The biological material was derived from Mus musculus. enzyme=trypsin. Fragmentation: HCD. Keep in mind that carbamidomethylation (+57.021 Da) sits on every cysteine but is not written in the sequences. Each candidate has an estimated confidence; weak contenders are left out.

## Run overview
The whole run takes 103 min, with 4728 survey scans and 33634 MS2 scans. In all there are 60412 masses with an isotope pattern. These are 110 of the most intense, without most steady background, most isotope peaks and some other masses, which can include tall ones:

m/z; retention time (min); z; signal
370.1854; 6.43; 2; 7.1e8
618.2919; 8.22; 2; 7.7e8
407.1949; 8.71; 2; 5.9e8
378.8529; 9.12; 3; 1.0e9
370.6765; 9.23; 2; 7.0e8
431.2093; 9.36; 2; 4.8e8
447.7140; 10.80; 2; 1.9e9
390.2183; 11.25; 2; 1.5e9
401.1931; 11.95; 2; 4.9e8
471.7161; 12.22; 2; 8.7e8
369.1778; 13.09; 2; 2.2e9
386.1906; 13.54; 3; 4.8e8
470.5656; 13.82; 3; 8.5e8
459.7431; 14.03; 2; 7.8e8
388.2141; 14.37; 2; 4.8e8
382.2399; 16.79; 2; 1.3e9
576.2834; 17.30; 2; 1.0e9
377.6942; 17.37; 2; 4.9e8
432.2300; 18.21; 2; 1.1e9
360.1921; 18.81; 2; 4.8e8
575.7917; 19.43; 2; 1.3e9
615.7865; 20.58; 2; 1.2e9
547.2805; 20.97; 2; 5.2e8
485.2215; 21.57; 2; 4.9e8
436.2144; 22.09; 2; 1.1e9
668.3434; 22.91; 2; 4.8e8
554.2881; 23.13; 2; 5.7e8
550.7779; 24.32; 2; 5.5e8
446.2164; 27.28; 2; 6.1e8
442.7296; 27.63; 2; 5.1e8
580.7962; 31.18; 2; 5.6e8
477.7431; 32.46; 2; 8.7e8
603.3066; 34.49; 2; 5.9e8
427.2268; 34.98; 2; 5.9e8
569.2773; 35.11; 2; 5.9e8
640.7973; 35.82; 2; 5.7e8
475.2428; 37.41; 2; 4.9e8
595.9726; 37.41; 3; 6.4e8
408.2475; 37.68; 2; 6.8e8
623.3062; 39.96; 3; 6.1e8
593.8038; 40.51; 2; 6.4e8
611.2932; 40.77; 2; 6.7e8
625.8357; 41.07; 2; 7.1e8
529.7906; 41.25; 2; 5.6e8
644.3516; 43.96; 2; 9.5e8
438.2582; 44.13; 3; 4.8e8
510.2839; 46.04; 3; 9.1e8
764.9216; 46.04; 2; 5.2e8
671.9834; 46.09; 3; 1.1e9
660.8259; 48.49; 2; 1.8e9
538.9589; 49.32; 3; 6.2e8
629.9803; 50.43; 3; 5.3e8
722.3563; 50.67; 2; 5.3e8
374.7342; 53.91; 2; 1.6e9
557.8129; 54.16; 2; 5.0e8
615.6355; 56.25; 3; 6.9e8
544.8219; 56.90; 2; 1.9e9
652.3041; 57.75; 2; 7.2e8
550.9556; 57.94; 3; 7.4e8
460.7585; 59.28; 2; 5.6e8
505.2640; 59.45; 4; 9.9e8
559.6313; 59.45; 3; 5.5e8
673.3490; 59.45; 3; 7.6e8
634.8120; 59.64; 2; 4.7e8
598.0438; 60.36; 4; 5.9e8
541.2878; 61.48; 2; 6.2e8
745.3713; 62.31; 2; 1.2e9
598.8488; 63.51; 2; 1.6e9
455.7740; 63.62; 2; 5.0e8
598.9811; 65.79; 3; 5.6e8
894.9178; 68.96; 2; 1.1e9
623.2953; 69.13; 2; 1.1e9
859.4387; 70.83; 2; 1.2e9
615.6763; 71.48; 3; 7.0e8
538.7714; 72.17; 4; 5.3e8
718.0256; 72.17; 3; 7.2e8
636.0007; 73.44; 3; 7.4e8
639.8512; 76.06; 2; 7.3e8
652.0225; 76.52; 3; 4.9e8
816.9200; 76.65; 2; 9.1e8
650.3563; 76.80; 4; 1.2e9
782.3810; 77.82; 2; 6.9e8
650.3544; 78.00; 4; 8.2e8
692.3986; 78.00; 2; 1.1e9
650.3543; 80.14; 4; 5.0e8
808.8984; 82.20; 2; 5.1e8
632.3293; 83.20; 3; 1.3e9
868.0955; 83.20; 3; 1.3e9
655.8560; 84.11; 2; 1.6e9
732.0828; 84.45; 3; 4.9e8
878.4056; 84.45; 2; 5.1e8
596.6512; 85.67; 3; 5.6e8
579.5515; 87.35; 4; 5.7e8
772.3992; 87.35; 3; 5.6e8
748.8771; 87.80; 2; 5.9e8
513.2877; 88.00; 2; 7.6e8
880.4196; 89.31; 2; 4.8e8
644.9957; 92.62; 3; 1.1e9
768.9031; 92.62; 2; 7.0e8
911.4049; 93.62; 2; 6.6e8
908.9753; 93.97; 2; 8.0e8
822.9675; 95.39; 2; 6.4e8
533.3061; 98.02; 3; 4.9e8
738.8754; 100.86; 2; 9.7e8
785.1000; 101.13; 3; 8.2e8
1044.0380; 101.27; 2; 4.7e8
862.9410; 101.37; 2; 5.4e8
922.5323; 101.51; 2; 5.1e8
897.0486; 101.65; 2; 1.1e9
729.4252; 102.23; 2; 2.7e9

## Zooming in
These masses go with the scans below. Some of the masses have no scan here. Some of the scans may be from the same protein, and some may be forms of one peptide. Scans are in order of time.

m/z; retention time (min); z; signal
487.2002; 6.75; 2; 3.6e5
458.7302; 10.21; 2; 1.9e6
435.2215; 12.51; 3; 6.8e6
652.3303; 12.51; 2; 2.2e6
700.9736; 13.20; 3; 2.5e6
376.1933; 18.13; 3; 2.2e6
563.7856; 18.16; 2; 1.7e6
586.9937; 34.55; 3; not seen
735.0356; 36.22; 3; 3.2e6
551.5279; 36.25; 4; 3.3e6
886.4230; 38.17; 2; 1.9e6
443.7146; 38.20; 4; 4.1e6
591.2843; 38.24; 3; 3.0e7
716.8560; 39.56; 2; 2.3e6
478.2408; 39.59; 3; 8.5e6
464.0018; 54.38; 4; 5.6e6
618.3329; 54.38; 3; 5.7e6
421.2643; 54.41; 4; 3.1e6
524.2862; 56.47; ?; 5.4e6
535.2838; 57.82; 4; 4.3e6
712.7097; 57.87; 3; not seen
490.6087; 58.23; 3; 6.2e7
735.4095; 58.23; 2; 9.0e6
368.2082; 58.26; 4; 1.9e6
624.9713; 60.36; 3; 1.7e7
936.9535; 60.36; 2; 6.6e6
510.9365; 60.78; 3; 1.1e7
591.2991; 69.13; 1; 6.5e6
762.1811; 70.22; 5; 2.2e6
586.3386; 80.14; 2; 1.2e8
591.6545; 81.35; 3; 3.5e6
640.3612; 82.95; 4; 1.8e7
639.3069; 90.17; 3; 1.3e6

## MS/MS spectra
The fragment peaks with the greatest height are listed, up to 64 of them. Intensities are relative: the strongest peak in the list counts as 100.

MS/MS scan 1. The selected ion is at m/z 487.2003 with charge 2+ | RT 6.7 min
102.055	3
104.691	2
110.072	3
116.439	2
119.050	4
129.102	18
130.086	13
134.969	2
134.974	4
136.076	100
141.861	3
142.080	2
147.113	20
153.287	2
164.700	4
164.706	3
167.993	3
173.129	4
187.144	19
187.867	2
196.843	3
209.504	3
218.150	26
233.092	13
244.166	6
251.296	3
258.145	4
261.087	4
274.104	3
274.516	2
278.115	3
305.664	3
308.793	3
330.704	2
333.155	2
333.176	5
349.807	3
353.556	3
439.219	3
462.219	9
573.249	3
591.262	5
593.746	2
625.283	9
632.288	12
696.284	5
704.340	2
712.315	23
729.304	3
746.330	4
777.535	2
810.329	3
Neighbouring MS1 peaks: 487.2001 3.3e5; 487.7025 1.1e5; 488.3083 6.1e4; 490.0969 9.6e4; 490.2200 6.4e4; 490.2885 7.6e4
Top candidate: YNSM(+15.99)EDAK, 0.99
Protein: Thioredoxin domain-containing protein 5 (Txndc5, Q91W90)
Ions assigned: 147.113 is y_1+; 218.150 is y_2+; 333.176 is y_3+; 462.219 is y_4+; 696.284 is y_6+; 810.329 is y_7+; 278.115 is b_2+; 129.102 is y_1-H2O+; 130.086 is y_1-NH3+; 632.288 is y_6-CH4SO+; 746.330 is y_7-CH4SO+; 261.087 is b_2-NH3+; 102.055 is E immonium; 136.076 is Y immonium

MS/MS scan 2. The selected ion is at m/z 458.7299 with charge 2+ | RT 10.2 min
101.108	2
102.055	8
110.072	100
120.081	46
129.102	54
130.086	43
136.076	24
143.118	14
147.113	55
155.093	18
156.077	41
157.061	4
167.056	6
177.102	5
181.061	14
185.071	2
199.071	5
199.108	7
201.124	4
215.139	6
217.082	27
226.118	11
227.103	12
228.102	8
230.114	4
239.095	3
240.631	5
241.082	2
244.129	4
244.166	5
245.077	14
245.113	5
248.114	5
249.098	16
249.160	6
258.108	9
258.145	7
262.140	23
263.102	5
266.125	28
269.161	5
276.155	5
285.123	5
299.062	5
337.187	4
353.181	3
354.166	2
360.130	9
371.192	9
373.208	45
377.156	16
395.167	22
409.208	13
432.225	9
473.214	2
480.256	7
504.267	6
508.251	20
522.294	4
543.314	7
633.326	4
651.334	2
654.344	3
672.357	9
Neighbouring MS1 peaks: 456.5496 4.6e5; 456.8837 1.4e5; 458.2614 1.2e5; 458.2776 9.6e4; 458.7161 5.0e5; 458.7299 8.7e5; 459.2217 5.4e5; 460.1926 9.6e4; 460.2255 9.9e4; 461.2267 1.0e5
Top candidate: HQEIFDK, 0.99
Protein: Dedicator of cytokinesis protein 1 (Dock1, Q8BUR4)
Ions assigned: 147.113 is y_1+; 262.140 is y_2+; 409.208 is y_3+; 522.294 is y_4+; 651.334 is y_5+; 266.125 is b_2+; 395.167 is b_3+; 508.251 is b_4+; 129.102 is y_1-H2O+; 130.086 is y_1-NH3+; 244.129 is y_2-H2O+; 245.113 is y_2-NH3+; 633.326 is y_5-H2O+; 248.114 is b_2-H2O+; 249.098 is b_2-NH3+; 377.156 is b_3-H2O+; 480.256 is a_4+; 230.114 is int. QE-CO; 258.108 is int. QE; 263.102 is int. FD; 353.181 is int. QEI-H2O; 371.192 is int. QEI; 101.108 is K immonium; 102.055 is E immonium; 110.072 is H immonium; 120.081 is F immonium

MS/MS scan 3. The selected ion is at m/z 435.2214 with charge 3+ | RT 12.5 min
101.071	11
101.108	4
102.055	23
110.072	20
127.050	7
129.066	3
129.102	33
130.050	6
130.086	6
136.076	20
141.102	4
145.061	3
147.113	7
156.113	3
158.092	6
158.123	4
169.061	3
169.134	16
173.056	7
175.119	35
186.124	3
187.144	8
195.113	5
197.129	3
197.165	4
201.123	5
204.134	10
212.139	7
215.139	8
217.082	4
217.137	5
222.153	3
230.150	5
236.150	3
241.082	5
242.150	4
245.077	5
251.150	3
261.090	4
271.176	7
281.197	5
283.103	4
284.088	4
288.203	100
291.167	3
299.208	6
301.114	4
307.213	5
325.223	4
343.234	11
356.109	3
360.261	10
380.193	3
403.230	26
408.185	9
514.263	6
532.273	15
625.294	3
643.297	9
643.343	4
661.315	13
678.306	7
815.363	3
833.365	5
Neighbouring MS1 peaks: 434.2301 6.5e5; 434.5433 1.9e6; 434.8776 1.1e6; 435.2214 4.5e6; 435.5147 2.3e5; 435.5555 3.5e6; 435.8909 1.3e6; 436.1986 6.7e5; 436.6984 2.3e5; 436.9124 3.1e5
Top candidate: KTIQGDEEDLR, 0.99
Protein: Alpha-soluble NSF attachment protein (Napa, Q9DB05)
Ions assigned: 175.119 is y_1+; 288.203 is y_2+; 403.230 is y_3+; 532.273 is y_4+; 661.315 is y_5+; 833.365 is y_7+; 230.150 is b_2+; 343.234 is b_3+; 236.150 is b_4++; 643.343 is b_6+; 158.092 is y_1-NH3+; 271.176 is y_2-NH3+; 514.263 is y_4-H2O+; 212.139 is b_2-H2O+; 325.223 is b_3-H2O+; 101.108 is a_1+; 145.061 is int. GD-CO; 173.056 is int. GD; 187.144 is int. TI-CO; 197.129 is int. TI-H2O; 215.139 is int. TI; 217.082 is int. DE-CO; 242.150 is int. IQ; 245.077 is int. DE; 301.114 is int. QGD; 101.071 is Q immonium; 102.055 is E immonium

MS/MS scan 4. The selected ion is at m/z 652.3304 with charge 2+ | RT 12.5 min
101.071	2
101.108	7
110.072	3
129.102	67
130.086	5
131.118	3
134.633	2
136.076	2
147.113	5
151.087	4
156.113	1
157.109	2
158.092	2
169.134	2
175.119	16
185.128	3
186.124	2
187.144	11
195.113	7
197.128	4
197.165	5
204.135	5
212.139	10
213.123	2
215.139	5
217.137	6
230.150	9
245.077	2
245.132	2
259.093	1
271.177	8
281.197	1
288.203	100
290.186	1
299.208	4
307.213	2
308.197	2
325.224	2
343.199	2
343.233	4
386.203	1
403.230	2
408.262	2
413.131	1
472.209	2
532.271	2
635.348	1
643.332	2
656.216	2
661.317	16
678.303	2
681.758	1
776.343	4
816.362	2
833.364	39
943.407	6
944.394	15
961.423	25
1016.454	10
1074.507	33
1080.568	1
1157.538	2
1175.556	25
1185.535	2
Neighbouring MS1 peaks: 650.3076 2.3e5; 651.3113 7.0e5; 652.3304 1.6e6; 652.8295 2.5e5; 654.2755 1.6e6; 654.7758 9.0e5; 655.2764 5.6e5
Same neutral mass as scan 3, at another charge and at about the same time. Recurring here: that scan's b_2+, b_3+, y_1+, y_2+, y_3+, y_4+, y_5+ and y_7+.
Top candidate: KTIQGDEEDLR, 0.99
Protein: Alpha-soluble NSF attachment protein (Napa, Q9DB05)
Ions assigned: 175.119 is y_1+; 288.203 is y_2+; 403.230 is y_3+; 532.271 is y_4+; 661.317 is y_5+; 776.343 is y_6+; 833.364 is y_7+; 961.423 is y_8+; 1074.507 is y_9+; 1175.556 is y_10+; 230.150 is b_2+; 343.233 is b_3+; 1016.454 is b_9+; 157.109 is y_1-H2O+; 158.092 is y_1-NH3+; 271.177 is y_2-NH3+; 386.203 is y_3-NH3+; 943.407 is y_8-H2O+; 944.394 is y_8-NH3+; 472.209 is y_8-H2O++; 1157.538 is y_10-H2O+; 212.139 is b_2-H2O+; 213.123 is b_2-NH3+; 325.224 is b_3-H2O+; 101.108 is a_1+; 187.144 is int. TI-CO; 197.128 is int. TI-H2O; 215.139 is int. TI; 245.077 is int. DE; 259.093 is int. EE; 343.199 is int. TIQ; 101.071 is Q immonium

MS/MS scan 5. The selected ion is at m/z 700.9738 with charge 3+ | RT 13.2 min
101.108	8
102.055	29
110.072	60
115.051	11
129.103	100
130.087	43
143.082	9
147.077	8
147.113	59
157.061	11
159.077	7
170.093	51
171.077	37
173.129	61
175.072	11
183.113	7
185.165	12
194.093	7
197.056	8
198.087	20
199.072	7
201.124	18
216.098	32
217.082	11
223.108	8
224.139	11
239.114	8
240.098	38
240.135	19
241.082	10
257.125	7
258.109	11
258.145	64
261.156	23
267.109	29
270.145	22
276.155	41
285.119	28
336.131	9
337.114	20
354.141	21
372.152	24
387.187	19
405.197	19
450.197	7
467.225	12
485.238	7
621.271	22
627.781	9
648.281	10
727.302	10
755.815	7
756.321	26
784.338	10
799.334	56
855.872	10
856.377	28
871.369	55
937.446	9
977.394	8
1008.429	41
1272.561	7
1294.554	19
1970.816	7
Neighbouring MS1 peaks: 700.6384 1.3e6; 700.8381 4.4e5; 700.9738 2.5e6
Top candidate: no peptide assigned

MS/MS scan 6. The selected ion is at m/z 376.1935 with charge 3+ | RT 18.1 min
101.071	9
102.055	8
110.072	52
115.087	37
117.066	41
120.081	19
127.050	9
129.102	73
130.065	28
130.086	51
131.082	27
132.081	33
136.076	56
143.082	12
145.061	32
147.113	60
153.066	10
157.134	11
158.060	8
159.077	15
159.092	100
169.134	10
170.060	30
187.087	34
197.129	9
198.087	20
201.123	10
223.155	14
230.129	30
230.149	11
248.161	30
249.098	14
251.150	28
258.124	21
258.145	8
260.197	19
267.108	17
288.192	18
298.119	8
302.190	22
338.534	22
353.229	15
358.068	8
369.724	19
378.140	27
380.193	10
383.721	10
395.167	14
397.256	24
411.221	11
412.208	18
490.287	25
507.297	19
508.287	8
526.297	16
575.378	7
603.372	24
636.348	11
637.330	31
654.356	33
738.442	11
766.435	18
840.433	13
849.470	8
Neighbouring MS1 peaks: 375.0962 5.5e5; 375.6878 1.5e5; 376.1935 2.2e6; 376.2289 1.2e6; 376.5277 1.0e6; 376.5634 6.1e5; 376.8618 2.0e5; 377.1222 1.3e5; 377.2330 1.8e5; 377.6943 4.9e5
Top candidate: GSAAWQEHLK, 0.99
Protein: Bifunctional glutamate/proline--tRNA ligase (Eprs1, Q8CGC7)
Ions assigned: 147.113 is y_1+; 260.197 is y_2+; 397.256 is y_3+; 526.297 is y_4+; 654.356 is y_5+; 840.433 is y_6+; 145.061 is b_2+; 129.102 is y_1-H2O+; 130.086 is y_1-NH3+; 508.287 is y_4-H2O+; 636.348 is y_5-H2O+; 637.330 is y_5-NH3+; 412.208 is y_6-NH3++; 127.050 is b_2-H2O+; 198.087 is b_3-H2O+; 117.066 is a_2+; 380.193 is int. EHL; 395.167 is int. QEH; 101.071 is Q immonium; 102.055 is E immonium; 110.072 is H immonium; 159.092 is W immonium

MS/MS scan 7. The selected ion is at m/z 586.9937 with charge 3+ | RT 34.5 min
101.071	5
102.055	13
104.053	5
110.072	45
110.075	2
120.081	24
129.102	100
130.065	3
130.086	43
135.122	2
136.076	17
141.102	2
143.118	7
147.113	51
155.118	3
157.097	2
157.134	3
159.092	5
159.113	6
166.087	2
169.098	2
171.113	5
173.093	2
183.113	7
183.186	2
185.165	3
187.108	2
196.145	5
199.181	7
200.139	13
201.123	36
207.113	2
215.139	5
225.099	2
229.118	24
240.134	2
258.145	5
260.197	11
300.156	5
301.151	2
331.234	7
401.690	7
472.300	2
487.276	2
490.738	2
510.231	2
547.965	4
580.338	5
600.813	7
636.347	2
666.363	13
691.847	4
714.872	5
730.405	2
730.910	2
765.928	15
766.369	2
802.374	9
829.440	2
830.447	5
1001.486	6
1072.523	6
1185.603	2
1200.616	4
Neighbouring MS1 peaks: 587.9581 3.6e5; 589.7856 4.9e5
Top candidate: VEAKGDTDRLTLEALK, 0.99
Protein: Arpin (Arpin, Q9D0A3)
Ions assigned: 147.113 is y_1+; 260.197 is y_2+; 331.234 is y_3+; 472.300 is y_8++; 580.338 is y_10++; 666.363 is y_12++; 730.405 is y_13++; 487.276 is y_13+++; 765.928 is y_14++; 830.447 is y_15++; 229.118 is b_2+; 300.156 is b_3+; 714.872 is b_13++; 129.102 is y_1-H2O+; 130.086 is y_1-NH3+; 201.123 is a_2+; 301.151 is int. KGD; 102.055 is E immonium; 730.910 is y_13++ M+1

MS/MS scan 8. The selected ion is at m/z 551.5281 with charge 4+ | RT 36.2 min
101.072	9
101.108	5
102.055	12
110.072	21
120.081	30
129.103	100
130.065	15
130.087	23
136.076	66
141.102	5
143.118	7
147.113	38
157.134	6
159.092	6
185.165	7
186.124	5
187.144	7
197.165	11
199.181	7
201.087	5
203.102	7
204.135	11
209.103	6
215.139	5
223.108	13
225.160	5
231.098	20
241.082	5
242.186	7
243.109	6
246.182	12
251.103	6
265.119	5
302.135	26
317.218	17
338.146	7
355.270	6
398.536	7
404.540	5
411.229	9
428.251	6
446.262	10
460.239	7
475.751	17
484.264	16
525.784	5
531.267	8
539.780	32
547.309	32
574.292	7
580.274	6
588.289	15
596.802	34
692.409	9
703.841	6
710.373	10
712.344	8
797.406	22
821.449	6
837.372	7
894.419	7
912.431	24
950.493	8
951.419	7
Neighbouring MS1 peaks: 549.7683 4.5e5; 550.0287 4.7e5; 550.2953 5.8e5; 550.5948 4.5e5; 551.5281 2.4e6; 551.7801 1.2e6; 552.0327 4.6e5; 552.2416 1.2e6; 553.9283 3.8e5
Top candidate: KLLEAHEEQNVDSYTEAVK, 0.99
Protein: Alpha-soluble NSF attachment protein (Napa, Q9DB05)
Ions assigned: 147.113 is y_1+; 246.182 is y_2+; 317.218 is y_3+; 446.262 is y_4+; 547.309 is y_5+; 710.373 is y_6+; 797.406 is y_7+; 912.431 is y_8+; 242.186 is b_2+; 355.270 is b_3+; 692.409 is b_6+; 821.449 is b_7+; 411.229 is b_7++; 950.493 is b_8+; 475.751 is b_8++; 539.780 is b_9++; 596.802 is b_10++; 129.103 is y_1-H2O+; 130.087 is y_1-NH3+; 428.251 is y_4-H2O+; 894.419 is y_8-H2O+; 225.160 is b_2-NH3+; 531.267 is b_9-NH3++; 588.289 is b_10-NH3++; 101.108 is a_1+; 201.087 is int. EA; 203.102 is int. TE-CO; 209.103 is int. AH; 223.108 is int. SY-CO; 231.098 is int. TE; 243.109 is int. QN; 251.103 is int. SY; 265.119 is int. YT; 302.135 is int. VDS; 338.146 is int. EAH; 101.072 is Q immonium; 102.055 is E immonium; 110.072 is H immonium; 136.076 is Y immonium

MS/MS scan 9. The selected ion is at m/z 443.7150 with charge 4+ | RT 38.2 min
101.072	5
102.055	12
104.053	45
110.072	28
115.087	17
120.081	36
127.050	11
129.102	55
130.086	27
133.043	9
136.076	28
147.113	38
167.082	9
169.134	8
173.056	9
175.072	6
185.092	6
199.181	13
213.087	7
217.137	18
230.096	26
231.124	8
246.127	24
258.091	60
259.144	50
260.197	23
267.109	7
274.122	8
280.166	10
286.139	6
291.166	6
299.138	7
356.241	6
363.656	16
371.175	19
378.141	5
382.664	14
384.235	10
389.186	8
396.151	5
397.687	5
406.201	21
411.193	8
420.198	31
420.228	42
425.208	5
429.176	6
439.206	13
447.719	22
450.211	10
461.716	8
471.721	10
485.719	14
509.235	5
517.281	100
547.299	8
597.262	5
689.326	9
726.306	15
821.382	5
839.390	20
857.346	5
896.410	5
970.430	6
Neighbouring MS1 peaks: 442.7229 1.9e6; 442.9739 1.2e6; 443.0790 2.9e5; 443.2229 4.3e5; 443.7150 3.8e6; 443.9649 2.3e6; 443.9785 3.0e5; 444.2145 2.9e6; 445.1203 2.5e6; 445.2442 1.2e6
Top candidate: DSKHEELMLGDPCLK, 0.99
Protein: Bifunctional glutamate/proline--tRNA ligase (Eprs1, Q8CGC7)
Ions assigned: 147.113 is y_1+; 260.197 is y_2+; 420.228 is y_3+; 517.281 is y_4+; 259.144 is y_4++; 689.326 is y_6+; 597.262 is b_5+; 299.138 is b_5++; 726.306 is b_6+; 363.656 is b_6++; 839.390 is b_7+; 420.198 is b_7++; 970.430 is b_8+; 485.719 is b_8++; 129.102 is y_1-H2O+; 130.086 is y_1-NH3+; 450.211 is b_4-H2O+; 821.382 is b_7-H2O+; 411.193 is b_7-H2O++; 175.072 is a_2+; 173.056 is int. GD; 185.092 is int. DP-CO; 213.087 is int. DP; 230.096 is int. PC-CO; 246.127 is int. CL-CO; 258.091 is int. PC; 267.109 is int. HE; 274.122 is int. CL; 286.139 is int. LGD; 371.175 is int. PCL; 378.141 is int. HEE-H2O; 396.151 is int. HEE; 509.235 is int. HEEL; 102.055 is E immonium; 104.053 is M immonium; 110.072 is H immonium; 133.043 is C(cam) immonium

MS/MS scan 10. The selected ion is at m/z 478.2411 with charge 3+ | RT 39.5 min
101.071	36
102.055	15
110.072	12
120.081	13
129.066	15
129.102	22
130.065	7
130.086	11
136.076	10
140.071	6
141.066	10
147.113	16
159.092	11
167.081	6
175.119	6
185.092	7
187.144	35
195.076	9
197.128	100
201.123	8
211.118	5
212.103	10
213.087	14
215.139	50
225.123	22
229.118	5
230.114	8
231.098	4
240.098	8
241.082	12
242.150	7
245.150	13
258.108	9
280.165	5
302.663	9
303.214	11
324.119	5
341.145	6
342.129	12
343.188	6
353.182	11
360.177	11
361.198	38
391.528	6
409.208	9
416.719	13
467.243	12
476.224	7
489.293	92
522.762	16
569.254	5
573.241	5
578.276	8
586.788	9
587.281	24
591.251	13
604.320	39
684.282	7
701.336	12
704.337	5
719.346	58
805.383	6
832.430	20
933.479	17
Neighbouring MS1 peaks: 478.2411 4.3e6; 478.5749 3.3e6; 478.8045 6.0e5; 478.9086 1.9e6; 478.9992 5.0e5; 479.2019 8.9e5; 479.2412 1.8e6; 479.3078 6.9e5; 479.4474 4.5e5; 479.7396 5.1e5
Top candidate: ELQETLDDWRK, 0.99
Protein: Ubiquitin-like modifier-activating enzyme 7 (Uba7, Q9DBK7)
Ions assigned: 147.113 is y_1+; 303.214 is y_2+; 489.293 is y_3+; 245.150 is y_3++; 604.320 is y_4+; 302.663 is y_4++; 719.346 is y_5+; 360.177 is y_5++; 832.430 is y_6+; 416.719 is y_6++; 933.479 is y_7+; 467.243 is y_7++; 129.102 is y_1-H2O+; 130.086 is y_1-NH3+; 701.336 is y_5-H2O+; 522.762 is y_8-H2O++; 586.788 is y_9-H2O++; 587.281 is y_9-NH3++; 225.123 is b_2-H2O+; 353.182 is b_3-H2O+; 102.055 is a_1+; 215.139 is a_2+; 201.123 is int. LD-CO; 213.087 is int. ET-H2O; 229.118 is int. LD; 230.114 is int. QE-CO; 231.098 is int. ET; 240.098 is int. QE-H2O; 242.150 is int. LQ; 258.108 is int. QE; 343.188 is int. WR; 573.241 is int. DDWR; 101.071 is Q immonium; 159.092 is W immonium

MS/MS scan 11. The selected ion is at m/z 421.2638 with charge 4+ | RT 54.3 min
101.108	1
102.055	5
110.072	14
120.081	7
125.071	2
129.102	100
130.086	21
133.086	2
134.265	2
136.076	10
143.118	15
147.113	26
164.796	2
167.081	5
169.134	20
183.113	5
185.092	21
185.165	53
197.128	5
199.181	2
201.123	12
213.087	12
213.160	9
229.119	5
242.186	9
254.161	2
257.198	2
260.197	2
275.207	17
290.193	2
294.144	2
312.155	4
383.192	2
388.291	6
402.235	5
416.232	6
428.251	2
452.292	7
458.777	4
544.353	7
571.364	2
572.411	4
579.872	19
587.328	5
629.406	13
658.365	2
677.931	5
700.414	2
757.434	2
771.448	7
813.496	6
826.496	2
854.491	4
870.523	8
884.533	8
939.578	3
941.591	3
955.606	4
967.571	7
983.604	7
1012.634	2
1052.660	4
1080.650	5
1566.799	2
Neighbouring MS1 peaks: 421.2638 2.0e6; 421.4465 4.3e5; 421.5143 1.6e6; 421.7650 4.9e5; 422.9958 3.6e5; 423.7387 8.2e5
Top candidate: VIDPVAPRYVALLKK, 0.99
Protein: Bifunctional glutamate/proline--tRNA ligase (Eprs1, Q8CGC7)
Ions assigned: 147.113 is y_1+; 275.207 is y_2+; 388.291 is y_3+; 572.411 is y_5+; 544.353 is y_9++; 579.872 is y_10++; 629.406 is y_11++; 677.931 is y_12++; 452.292 is y_12+++; 213.160 is b_2+; 129.102 is y_1-H2O+; 130.086 is y_1-NH3+; 257.198 is y_2-H2O+; 571.364 is y_10-NH3++; 185.165 is a_2+; 312.155 is int. DPV; 383.192 is int. DPVA; 587.328 is int. PRYVA; 700.414 is int. PRYVAL; 101.108 is K immonium; 136.076 is Y immonium

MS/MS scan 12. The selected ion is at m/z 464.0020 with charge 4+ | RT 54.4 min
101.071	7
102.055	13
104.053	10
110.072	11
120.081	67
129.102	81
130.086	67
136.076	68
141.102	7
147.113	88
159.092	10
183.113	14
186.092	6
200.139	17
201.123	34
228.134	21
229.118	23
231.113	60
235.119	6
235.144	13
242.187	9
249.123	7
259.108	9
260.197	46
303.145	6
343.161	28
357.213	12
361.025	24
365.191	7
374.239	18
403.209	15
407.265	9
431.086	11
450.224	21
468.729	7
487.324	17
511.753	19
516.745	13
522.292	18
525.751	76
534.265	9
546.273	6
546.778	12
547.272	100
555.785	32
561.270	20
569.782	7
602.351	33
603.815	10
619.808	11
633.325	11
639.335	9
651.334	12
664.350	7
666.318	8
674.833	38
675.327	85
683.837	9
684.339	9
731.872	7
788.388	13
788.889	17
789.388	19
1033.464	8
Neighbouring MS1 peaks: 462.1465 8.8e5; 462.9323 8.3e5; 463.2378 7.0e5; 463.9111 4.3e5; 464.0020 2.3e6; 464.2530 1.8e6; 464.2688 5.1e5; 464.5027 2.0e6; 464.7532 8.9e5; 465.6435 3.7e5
Top candidate: QFYRARMNALDLNLK, 0.99
Protein: Heme oxygenase 2 (Hmox2, O70252)
Ions assigned: 147.113 is y_1+; 260.197 is y_2+; 374.239 is y_3+; 487.324 is y_4+; 602.351 is y_5+; 534.265 is b_8++; 569.782 is b_9++; 683.837 is b_11++; 129.102 is y_1-H2O+; 130.086 is y_1-NH3+; 242.187 is y_2-H2O+; 357.213 is y_3-NH3+; 259.108 is b_2-NH3+; 403.209 is b_6-NH3++; 468.729 is b_7-NH3++; 525.751 is b_8-NH3++; 561.270 is b_9-NH3++; 674.833 is b_11-H2O++; 675.327 is b_11-NH3++; 731.872 is b_12-NH3++; 788.889 is b_13-NH3++; 101.071 is a_1+; 200.139 is int. LN-CO; 201.123 is int. LD-CO; 228.134 is int. LN; 229.118 is int. LD; 343.161 is int. DLN; 104.053 is M immonium; 120.081 is F immonium; 136.076 is Y immonium; 684.339 is b_11++ M+1; 789.388 is b_13-NH3++ M+1

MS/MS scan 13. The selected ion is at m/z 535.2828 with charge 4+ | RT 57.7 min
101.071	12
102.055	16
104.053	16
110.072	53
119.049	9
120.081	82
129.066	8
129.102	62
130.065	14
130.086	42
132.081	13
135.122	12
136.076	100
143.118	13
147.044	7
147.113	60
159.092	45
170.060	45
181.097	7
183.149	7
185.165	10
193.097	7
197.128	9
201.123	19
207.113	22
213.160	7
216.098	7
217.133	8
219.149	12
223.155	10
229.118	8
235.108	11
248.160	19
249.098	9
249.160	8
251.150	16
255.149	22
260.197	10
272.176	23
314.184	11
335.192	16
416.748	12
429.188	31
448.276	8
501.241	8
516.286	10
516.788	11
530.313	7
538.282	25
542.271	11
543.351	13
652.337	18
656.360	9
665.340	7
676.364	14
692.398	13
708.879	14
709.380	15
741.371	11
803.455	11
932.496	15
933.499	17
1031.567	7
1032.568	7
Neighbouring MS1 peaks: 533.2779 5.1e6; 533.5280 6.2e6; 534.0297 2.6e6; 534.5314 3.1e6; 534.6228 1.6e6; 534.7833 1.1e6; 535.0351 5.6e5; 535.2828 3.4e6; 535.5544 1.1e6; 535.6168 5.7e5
Top candidate: YQHLITN(+0.98)SFVECNRLLK at M+2, 0.55; or YQHLITNSFVECNRLLK at M+3, 0.30
A deamidated peptide is hard to tell from a heavier isotope of the unmodified one.
Protein: E3 ubiquitin-protein ligase ARIH1 (Arih1, Q9Z1K5)
Ions assigned (first sequence): 147.113 is y_1+; 260.197 is y_2+; 803.455 is y_6+; 932.496 is y_7+; 1031.567 is y_8+; 516.286 is y_8++; 741.371 is y_12++; 429.188 is b_3+; 542.271 is b_4+; 129.102 is y_1-H2O+; 130.086 is y_1-NH3+; 101.071 is Q immonium; 102.055 is E immonium; 110.072 is H immonium; 120.081 is F immonium; 136.076 is Y immonium; 516.788 is y_8++ M+1; 933.499 is y_7+ M+1; 1032.568 is y_8+ M+1

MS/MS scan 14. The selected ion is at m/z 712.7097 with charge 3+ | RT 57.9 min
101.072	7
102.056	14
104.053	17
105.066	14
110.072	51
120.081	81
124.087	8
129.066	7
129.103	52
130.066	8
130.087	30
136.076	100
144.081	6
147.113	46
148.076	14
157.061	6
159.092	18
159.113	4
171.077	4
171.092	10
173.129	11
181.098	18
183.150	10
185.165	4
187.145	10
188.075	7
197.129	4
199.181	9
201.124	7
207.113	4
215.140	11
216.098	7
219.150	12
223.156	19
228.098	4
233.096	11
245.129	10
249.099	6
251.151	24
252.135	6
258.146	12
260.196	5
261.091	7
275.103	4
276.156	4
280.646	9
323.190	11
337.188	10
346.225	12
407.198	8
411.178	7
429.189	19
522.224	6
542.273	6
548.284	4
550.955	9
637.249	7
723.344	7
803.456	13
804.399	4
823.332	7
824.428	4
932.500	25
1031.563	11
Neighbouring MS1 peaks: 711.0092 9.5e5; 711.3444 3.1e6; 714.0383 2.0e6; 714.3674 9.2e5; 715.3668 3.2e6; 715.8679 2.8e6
Top candidate: YQHLITNSFVECNRLLK at M+1, 0.99
Protein: E3 ubiquitin-protein ligase ARIH1 (Arih1, Q9Z1K5)
Ions assigned: 147.113 is y_1+; 260.196 is y_2+; 187.145 is y_3++; 803.456 is y_6+; 932.500 is y_7+; 1031.563 is y_8+; 429.189 is b_3+; 542.273 is b_4+; 129.103 is y_1-H2O+; 130.087 is y_1-NH3+; 275.103 is b_2-NH3+; 411.178 is b_3-H2O+; 197.129 is int. IT-H2O; 215.140 is int. IT; 216.098 is int. TN; 223.156 is int. HL-CO; 251.151 is int. HL; 101.072 is Q immonium; 102.056 is E immonium; 110.072 is H immonium; 120.081 is F immonium; 136.076 is Y immonium

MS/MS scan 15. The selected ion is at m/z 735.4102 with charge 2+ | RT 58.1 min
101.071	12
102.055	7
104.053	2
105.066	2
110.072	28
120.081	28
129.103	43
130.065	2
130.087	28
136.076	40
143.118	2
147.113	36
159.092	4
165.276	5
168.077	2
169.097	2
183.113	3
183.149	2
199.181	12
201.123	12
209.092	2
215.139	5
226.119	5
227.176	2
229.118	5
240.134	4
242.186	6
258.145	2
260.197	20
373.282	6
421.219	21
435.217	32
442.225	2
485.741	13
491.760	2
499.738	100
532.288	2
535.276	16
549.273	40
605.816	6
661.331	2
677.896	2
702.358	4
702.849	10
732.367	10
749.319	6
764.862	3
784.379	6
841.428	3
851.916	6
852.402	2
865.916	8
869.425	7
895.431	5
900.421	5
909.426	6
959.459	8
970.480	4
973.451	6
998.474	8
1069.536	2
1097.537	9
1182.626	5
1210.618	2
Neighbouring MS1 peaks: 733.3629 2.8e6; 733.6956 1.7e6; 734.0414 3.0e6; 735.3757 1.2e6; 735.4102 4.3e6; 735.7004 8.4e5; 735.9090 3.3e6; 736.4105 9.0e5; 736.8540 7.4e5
Top candidate: DLFREAHEVILK, 0.99
Protein: Glutathione S-transferase theta-1 (Gstt1, Q64471)
Ions assigned: 147.113 is y_1+; 260.197 is y_2+; 373.282 is y_3+; 677.896 is y_11++; 229.118 is b_2+; 532.288 is b_4+; 661.331 is b_5+; 732.367 is b_6+; 869.425 is b_7+; 435.217 is b_7++; 998.474 is b_8+; 499.738 is b_8++; 1097.537 is b_9+; 549.273 is b_9++; 1210.618 is b_10+; 605.816 is b_10++; 129.103 is y_1-H2O+; 130.087 is y_1-NH3+; 242.186 is y_2-H2O+; 852.402 is b_7-NH3+; 201.123 is a_2+; 841.428 is a_7+; 970.480 is a_8+; 1069.536 is a_9+; 1182.626 is a_10+; 199.181 is int. IL-CO; 227.176 is int. IL; 102.055 is E immonium; 110.072 is H immonium; 120.081 is F immonium

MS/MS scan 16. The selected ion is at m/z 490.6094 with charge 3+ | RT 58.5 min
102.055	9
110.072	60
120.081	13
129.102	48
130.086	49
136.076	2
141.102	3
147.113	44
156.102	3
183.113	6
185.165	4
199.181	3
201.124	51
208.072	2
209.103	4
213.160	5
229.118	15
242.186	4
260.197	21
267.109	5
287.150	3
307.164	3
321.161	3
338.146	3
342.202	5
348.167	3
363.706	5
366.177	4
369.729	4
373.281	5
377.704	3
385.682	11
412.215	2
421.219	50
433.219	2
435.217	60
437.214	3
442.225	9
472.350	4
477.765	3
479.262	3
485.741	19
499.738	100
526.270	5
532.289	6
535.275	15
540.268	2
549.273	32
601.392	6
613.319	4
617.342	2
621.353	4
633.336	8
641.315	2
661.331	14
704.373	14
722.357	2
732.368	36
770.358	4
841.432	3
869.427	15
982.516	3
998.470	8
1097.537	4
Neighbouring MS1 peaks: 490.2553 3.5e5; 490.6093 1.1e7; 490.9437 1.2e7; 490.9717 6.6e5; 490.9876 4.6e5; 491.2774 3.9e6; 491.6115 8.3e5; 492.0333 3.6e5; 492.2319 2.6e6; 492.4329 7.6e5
Same neutral mass as scan 15, in a different charge state and at about the same time. The peaks in common include that scan's b_7++, b_8+, b_8++, b_9+, b_9++, y_1+, y_2+ and y_3+.
Top candidate: DLFREAHEVILK, 0.99
Protein: Glutathione S-transferase theta-1 (Gstt1, Q64471)
Ions assigned: 147.113 is y_1+; 260.197 is y_2+; 373.281 is y_3+; 472.350 is y_4+; 601.392 is y_5+; 369.729 is y_6++; 621.353 is y_10++; 229.118 is b_2+; 532.289 is b_4+; 661.331 is b_5+; 732.368 is b_6+; 869.427 is b_7+; 435.217 is b_7++; 998.470 is b_8+; 499.738 is b_8++; 1097.537 is b_9+; 549.273 is b_9++; 129.102 is y_1-H2O+; 130.086 is y_1-NH3+; 242.186 is y_2-H2O+; 540.268 is b_9-H2O++; 201.124 is a_2+; 633.336 is a_5+; 704.373 is a_6+; 841.432 is a_7+; 185.165 is int. VI-CO; 209.103 is int. AH; 213.160 is int. VI; 267.109 is int. HE; 338.146 is int. EAH; 342.202 is int. EVI; 348.167 is int. HEV-H2O; 366.177 is int. HEV; 433.219 is int. FRE; 437.214 is int. AHEV; 479.262 is int. HEVI; 102.055 is E immonium; 110.072 is H immonium; 120.081 is F immonium

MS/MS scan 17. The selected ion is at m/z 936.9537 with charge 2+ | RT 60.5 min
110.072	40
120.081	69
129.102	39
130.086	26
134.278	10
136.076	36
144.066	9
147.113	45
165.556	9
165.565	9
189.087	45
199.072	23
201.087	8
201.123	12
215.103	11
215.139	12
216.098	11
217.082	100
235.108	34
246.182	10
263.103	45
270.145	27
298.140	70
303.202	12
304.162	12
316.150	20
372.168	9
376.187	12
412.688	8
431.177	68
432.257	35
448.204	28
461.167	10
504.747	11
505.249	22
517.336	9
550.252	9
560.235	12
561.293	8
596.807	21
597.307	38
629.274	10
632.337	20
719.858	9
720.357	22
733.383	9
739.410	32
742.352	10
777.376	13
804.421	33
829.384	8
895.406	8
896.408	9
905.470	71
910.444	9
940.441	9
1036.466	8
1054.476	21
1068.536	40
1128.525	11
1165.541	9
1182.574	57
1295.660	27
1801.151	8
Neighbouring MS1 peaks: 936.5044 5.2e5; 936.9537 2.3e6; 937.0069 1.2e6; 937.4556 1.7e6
Top candidate: DTVDFLNYTATAEERK, 0.99
Protein: Epidermal growth factor receptor kinase substrate 8 (Eps8, Q08509)
Ions assigned: 147.113 is y_1+; 432.257 is y_3+; 632.337 is y_5+; 733.383 is y_6+; 804.421 is y_7+; 905.470 is y_8+; 1068.536 is y_9+; 1182.574 is y_10+; 1295.660 is y_11+; 217.082 is b_2+; 316.150 is b_3+; 431.177 is b_4+; 129.102 is y_1-H2O+; 130.086 is y_1-NH3+; 1165.541 is y_10-NH3+; 199.072 is b_2-H2O+; 298.140 is b_3-H2O+; 560.235 is b_5-H2O+; 189.087 is a_2+; 201.087 is int. AE; 201.123 is int. TV; 215.103 is int. VD; 235.108 is int. DF-CO; 263.103 is int. DF; 376.187 is int. DFL; 120.081 is F immonium; 136.076 is Y immonium

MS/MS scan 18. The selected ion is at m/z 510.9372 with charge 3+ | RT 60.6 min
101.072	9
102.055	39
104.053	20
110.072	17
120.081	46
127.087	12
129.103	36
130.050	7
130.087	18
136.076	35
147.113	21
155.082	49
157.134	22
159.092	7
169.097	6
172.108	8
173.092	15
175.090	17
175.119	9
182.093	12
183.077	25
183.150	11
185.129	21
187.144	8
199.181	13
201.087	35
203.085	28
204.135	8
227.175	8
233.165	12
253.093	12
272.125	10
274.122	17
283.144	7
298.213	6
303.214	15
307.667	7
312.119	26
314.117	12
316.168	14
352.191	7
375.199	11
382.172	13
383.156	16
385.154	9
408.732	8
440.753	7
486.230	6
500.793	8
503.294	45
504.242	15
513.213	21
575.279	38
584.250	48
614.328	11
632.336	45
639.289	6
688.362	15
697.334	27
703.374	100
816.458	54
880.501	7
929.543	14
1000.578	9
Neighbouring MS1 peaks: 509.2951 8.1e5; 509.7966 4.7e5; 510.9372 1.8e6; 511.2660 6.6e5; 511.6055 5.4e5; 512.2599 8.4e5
Top candidate: QAEAMALLAEAERK, 0.99
Protein: Alpha-soluble NSF attachment protein (Napa, Q9DB05)
Ions assigned: 147.113 is y_1+; 303.214 is y_2+; 503.294 is y_4+; 632.336 is y_5+; 703.374 is y_6+; 352.191 is y_6++; 816.458 is y_7+; 408.732 is y_7++; 929.543 is y_8+; 1000.578 is y_9+; 500.793 is y_9++; 129.103 is y_1-H2O+; 130.087 is y_1-NH3+; 614.328 is y_5-H2O+; 307.667 is y_5-H2O++; 182.093 is b_2-H2O+; 183.077 is b_2-NH3+; 312.119 is b_3-NH3+; 382.172 is b_4-H2O+; 383.156 is b_4-NH3+; 513.213 is b_5-H2O+; 584.250 is b_6-H2O+; 697.334 is b_7-H2O+; 101.072 is a_1+; 172.108 is a_2+; 157.134 is int. AL-CO; 173.092 is int. AE-CO; 175.090 is int. AM-CO; 185.129 is int. AL; 199.181 is int. LL-CO; 201.087 is int. AE; 203.085 is int. AM; 227.175 is int. LL; 272.125 is int. AEA; 274.122 is int. AMA; 298.213 is int. ALL; 316.168 is int. MAL; 486.230 is int. EAER; 102.055 is E immonium; 104.053 is M immonium

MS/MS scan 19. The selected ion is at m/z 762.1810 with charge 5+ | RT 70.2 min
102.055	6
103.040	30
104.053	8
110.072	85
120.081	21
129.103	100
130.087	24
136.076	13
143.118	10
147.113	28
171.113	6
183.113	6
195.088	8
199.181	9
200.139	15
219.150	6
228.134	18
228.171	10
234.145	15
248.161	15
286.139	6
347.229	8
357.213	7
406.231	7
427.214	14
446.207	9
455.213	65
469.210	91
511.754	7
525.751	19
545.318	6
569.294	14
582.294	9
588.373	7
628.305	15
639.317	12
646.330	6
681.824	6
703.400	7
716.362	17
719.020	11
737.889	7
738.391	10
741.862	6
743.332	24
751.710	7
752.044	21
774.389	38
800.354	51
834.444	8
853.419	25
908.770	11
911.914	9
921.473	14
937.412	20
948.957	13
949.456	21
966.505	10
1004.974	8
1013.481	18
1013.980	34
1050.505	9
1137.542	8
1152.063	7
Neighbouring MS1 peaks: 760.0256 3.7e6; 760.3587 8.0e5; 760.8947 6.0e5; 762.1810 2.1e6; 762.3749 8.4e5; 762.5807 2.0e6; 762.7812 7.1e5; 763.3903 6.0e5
Top candidate: none found
Some peaks fit a peptide that may have been co-isolated: ERNIDDGHIININSMCGHRVPPQSVIHFYSATK (5+), giving 147.113 is y_1+; 248.161 is y_2+; 406.231 is y_4+; 569.294 is y_5+; 628.305 is b_5+; 716.362 is y_6+; 743.332 is b_6+; 800.354 is b_7+; 853.419 is y_7+; 937.412 is b_8+; 966.505 is y_8+

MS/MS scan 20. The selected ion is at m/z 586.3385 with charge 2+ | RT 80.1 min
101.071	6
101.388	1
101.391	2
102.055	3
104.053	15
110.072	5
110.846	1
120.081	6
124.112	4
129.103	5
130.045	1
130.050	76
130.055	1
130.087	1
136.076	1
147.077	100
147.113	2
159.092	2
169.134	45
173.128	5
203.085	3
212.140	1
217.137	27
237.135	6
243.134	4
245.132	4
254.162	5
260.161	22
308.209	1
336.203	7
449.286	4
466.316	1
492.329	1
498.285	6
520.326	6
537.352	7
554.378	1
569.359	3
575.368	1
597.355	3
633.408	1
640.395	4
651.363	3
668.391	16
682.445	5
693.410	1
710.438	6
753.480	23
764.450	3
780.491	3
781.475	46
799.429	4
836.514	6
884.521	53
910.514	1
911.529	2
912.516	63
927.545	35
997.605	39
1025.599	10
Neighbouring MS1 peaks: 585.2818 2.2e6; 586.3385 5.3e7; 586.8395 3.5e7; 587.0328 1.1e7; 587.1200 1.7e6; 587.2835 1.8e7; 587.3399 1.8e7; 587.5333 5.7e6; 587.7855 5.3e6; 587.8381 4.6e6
Top candidate: LMPRVLAMIQ, 0.99
Protein: Glutathione S-transferase theta-1 (Gstt1, Q64471)
Ions assigned: 147.077 is y_1+; 260.161 is y_2+; 927.545 is y_8+; 245.132 is b_2+; 498.285 is b_4+; 597.355 is b_5+; 710.438 is b_6+; 781.475 is b_7+; 912.516 is b_8+; 1025.599 is b_9+; 130.050 is y_1-NH3+; 243.134 is y_2-NH3+; 910.514 is y_8-NH3+; 693.410 is b_6-NH3+; 764.450 is b_7-NH3+; 217.137 is a_2+; 569.359 is a_5+; 682.445 is a_6+; 753.480 is a_7+; 884.521 is a_8+; 997.605 is a_9+; 203.085 is int. AM; 254.162 is int. PR; 466.316 is int. PRVL; 537.352 is int. PRVLA; 668.391 is int. PRVLAM; 101.071 is Q immonium; 104.053 is M immonium

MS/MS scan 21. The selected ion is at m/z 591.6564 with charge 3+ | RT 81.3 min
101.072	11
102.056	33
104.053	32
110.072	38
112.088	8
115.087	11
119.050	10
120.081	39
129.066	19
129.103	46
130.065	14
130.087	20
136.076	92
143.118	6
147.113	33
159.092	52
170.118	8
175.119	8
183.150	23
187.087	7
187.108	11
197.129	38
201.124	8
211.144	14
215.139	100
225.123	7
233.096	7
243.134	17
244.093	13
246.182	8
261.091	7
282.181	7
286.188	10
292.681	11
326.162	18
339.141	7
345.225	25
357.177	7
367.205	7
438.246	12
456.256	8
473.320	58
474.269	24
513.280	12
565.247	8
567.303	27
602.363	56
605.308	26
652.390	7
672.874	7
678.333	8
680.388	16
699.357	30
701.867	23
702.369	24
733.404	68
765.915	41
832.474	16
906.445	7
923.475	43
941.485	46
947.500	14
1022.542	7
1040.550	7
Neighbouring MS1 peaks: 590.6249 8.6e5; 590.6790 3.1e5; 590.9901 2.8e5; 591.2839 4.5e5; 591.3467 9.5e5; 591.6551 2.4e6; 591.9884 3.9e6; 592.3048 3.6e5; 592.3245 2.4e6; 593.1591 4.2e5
Top candidate: EIWRIQDVMEGLRK, 0.99
Protein: Pleckstrin homology domain-containing family A member 6 (Plekha6, Q7TQG1)
Ions assigned: 147.113 is y_1+; 473.320 is y_4+; 602.363 is y_5+; 733.404 is y_6+; 367.205 is y_6++; 832.474 is y_7+; 947.500 is y_8+; 672.874 is y_11++; 765.915 is y_12++; 243.134 is b_2+; 941.485 is b_7+; 1040.550 is b_8+; 129.103 is y_1-H2O+; 130.087 is y_1-NH3+; 286.188 is y_2-NH3+; 292.681 is y_5-H2O++; 225.123 is b_2-H2O+; 567.303 is b_4-H2O+; 680.388 is b_5-H2O+; 923.475 is b_7-H2O+; 1022.542 is b_8-H2O+; 102.056 is a_1+; 215.139 is a_2+; 233.096 is int. ME-CO; 244.093 is int. QD; 261.091 is int. ME; 357.177 is int. IQD; 456.256 is int. EGLR; 513.280 is int. RIQD; 101.072 is Q immonium; 104.053 is M immonium; 112.088 is R-NH3 immonium; 159.092 is W immonium

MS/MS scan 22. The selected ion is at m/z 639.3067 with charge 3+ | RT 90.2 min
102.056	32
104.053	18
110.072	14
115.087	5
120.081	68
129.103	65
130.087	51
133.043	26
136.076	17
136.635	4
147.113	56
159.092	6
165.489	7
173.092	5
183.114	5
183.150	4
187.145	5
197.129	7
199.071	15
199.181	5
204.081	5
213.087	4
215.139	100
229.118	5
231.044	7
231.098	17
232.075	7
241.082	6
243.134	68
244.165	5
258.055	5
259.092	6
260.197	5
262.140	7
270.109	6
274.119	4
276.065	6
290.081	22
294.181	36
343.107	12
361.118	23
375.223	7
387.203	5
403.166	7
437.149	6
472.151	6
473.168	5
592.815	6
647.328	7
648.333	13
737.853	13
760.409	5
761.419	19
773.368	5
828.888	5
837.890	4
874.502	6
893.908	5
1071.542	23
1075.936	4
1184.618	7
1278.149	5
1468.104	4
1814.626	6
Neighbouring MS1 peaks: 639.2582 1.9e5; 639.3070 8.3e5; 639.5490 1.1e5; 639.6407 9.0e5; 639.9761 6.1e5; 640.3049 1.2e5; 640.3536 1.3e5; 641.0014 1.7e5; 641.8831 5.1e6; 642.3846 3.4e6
Top candidate: IEEACEIYARAANMFK, 0.90
Protein: Alpha-soluble NSF attachment protein (Napa, Q9DB05)
Ions assigned: 147.113 is y_1+; 294.181 is y_2+; 1071.542 is y_9+; 1184.618 is y_10+; 592.815 is y_10++; 243.134 is b_2+; 129.103 is y_1-H2O+; 130.087 is y_1-NH3+; 648.333 is y_11-H2O++; 215.139 is a_2+; 204.081 is int. AC-CO; 231.098 is int. EE-CO; 232.075 is int. AC; 241.082 is int. EE-H2O; 259.092 is int. EE; 290.081 is int. CE; 343.107 is int. EAC-H2O; 361.118 is int. EAC; 403.166 is int. CEI; 102.056 is E immonium; 104.053 is M immonium; 120.081 is F immonium; 133.043 is C(cam) immonium; 136.076 is Y immonium

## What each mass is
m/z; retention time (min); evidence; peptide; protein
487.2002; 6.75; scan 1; YNSM(+15.99)EDAK; Txndc5
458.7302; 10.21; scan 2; HQEIFDK; Dock1
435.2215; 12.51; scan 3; KTIQGDEEDLR; Napa
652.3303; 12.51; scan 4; KTIQGDEEDLR; Napa
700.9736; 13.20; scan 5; not assigned; -
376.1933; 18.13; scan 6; GSAAWQEHLK; Eprs1
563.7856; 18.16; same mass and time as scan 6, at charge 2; GSAAWQEHLK; Eprs1
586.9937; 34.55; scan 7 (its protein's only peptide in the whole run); VEAKGDTDRLTLEALK; Arpin (rests on one peptide)
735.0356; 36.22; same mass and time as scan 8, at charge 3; KLLEAHEEQNVDSYTEAVK; Napa
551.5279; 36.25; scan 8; KLLEAHEEQNVDSYTEAVK; Napa
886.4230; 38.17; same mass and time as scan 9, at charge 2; DSKHEELMLGDPCLK; Eprs1
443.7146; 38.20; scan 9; DSKHEELMLGDPCLK; Eprs1
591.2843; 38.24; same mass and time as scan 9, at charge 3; DSKHEELMLGDPCLK; Eprs1
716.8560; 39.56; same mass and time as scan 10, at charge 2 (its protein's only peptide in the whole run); ELQETLDDWRK; Uba7 (rests on one peptide)
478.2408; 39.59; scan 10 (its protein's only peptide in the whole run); ELQETLDDWRK; Uba7 (rests on one peptide)
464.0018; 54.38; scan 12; QFYRARMNALDLNLK; Hmox2
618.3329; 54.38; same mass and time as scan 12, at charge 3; QFYRARMNALDLNLK; Hmox2
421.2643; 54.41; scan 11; VIDPVAPRYVALLKK; Eprs1
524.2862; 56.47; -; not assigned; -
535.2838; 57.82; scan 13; YQHLITN(+0.98)SFVECNRLLK at M+2 (uncertain); Arih1
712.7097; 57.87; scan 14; YQHLITNSFVECNRLLK at M+1; Arih1
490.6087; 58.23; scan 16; DLFREAHEVILK; Gstt1
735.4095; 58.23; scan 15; DLFREAHEVILK; Gstt1
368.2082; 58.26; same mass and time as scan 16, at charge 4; DLFREAHEVILK; Gstt1
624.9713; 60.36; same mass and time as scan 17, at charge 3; DTVDFLNYTATAEERK; Eps8
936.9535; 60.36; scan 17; DTVDFLNYTATAEERK; Eps8
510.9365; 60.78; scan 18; QAEAMALLAEAERK; Napa
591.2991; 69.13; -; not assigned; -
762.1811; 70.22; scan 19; not assigned; -
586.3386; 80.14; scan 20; LMPRVLAMIQ; Gstt1
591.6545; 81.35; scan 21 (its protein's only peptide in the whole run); EIWRIQDVMEGLRK; Plekha6 (rests on one peptide)
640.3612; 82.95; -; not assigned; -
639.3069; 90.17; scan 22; IEEACEIYARAANMFK; Napa

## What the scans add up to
- Scans 3, 4, 8, 18 and 22: 4 peptides of Alpha-soluble NSF attachment protein (Napa, Q9DB05). These scans cover residues 7-20, 38-53, 246-264 and 285-295 of its 295 residues.
- Scans 6, 9 and 11: 3 peptides of Bifunctional glutamate/proline--tRNA ligase (Eprs1, Q8CGC7). These scans cover residues 130-139, 499-513 and 648-662 of its 1512 residues.
- Scans 15, 16 and 20: 2 peptides of Glutathione S-transferase theta-1 (Gstt1, Q64471). These scans cover residues 205-216 and 231-240 of its 240 residues.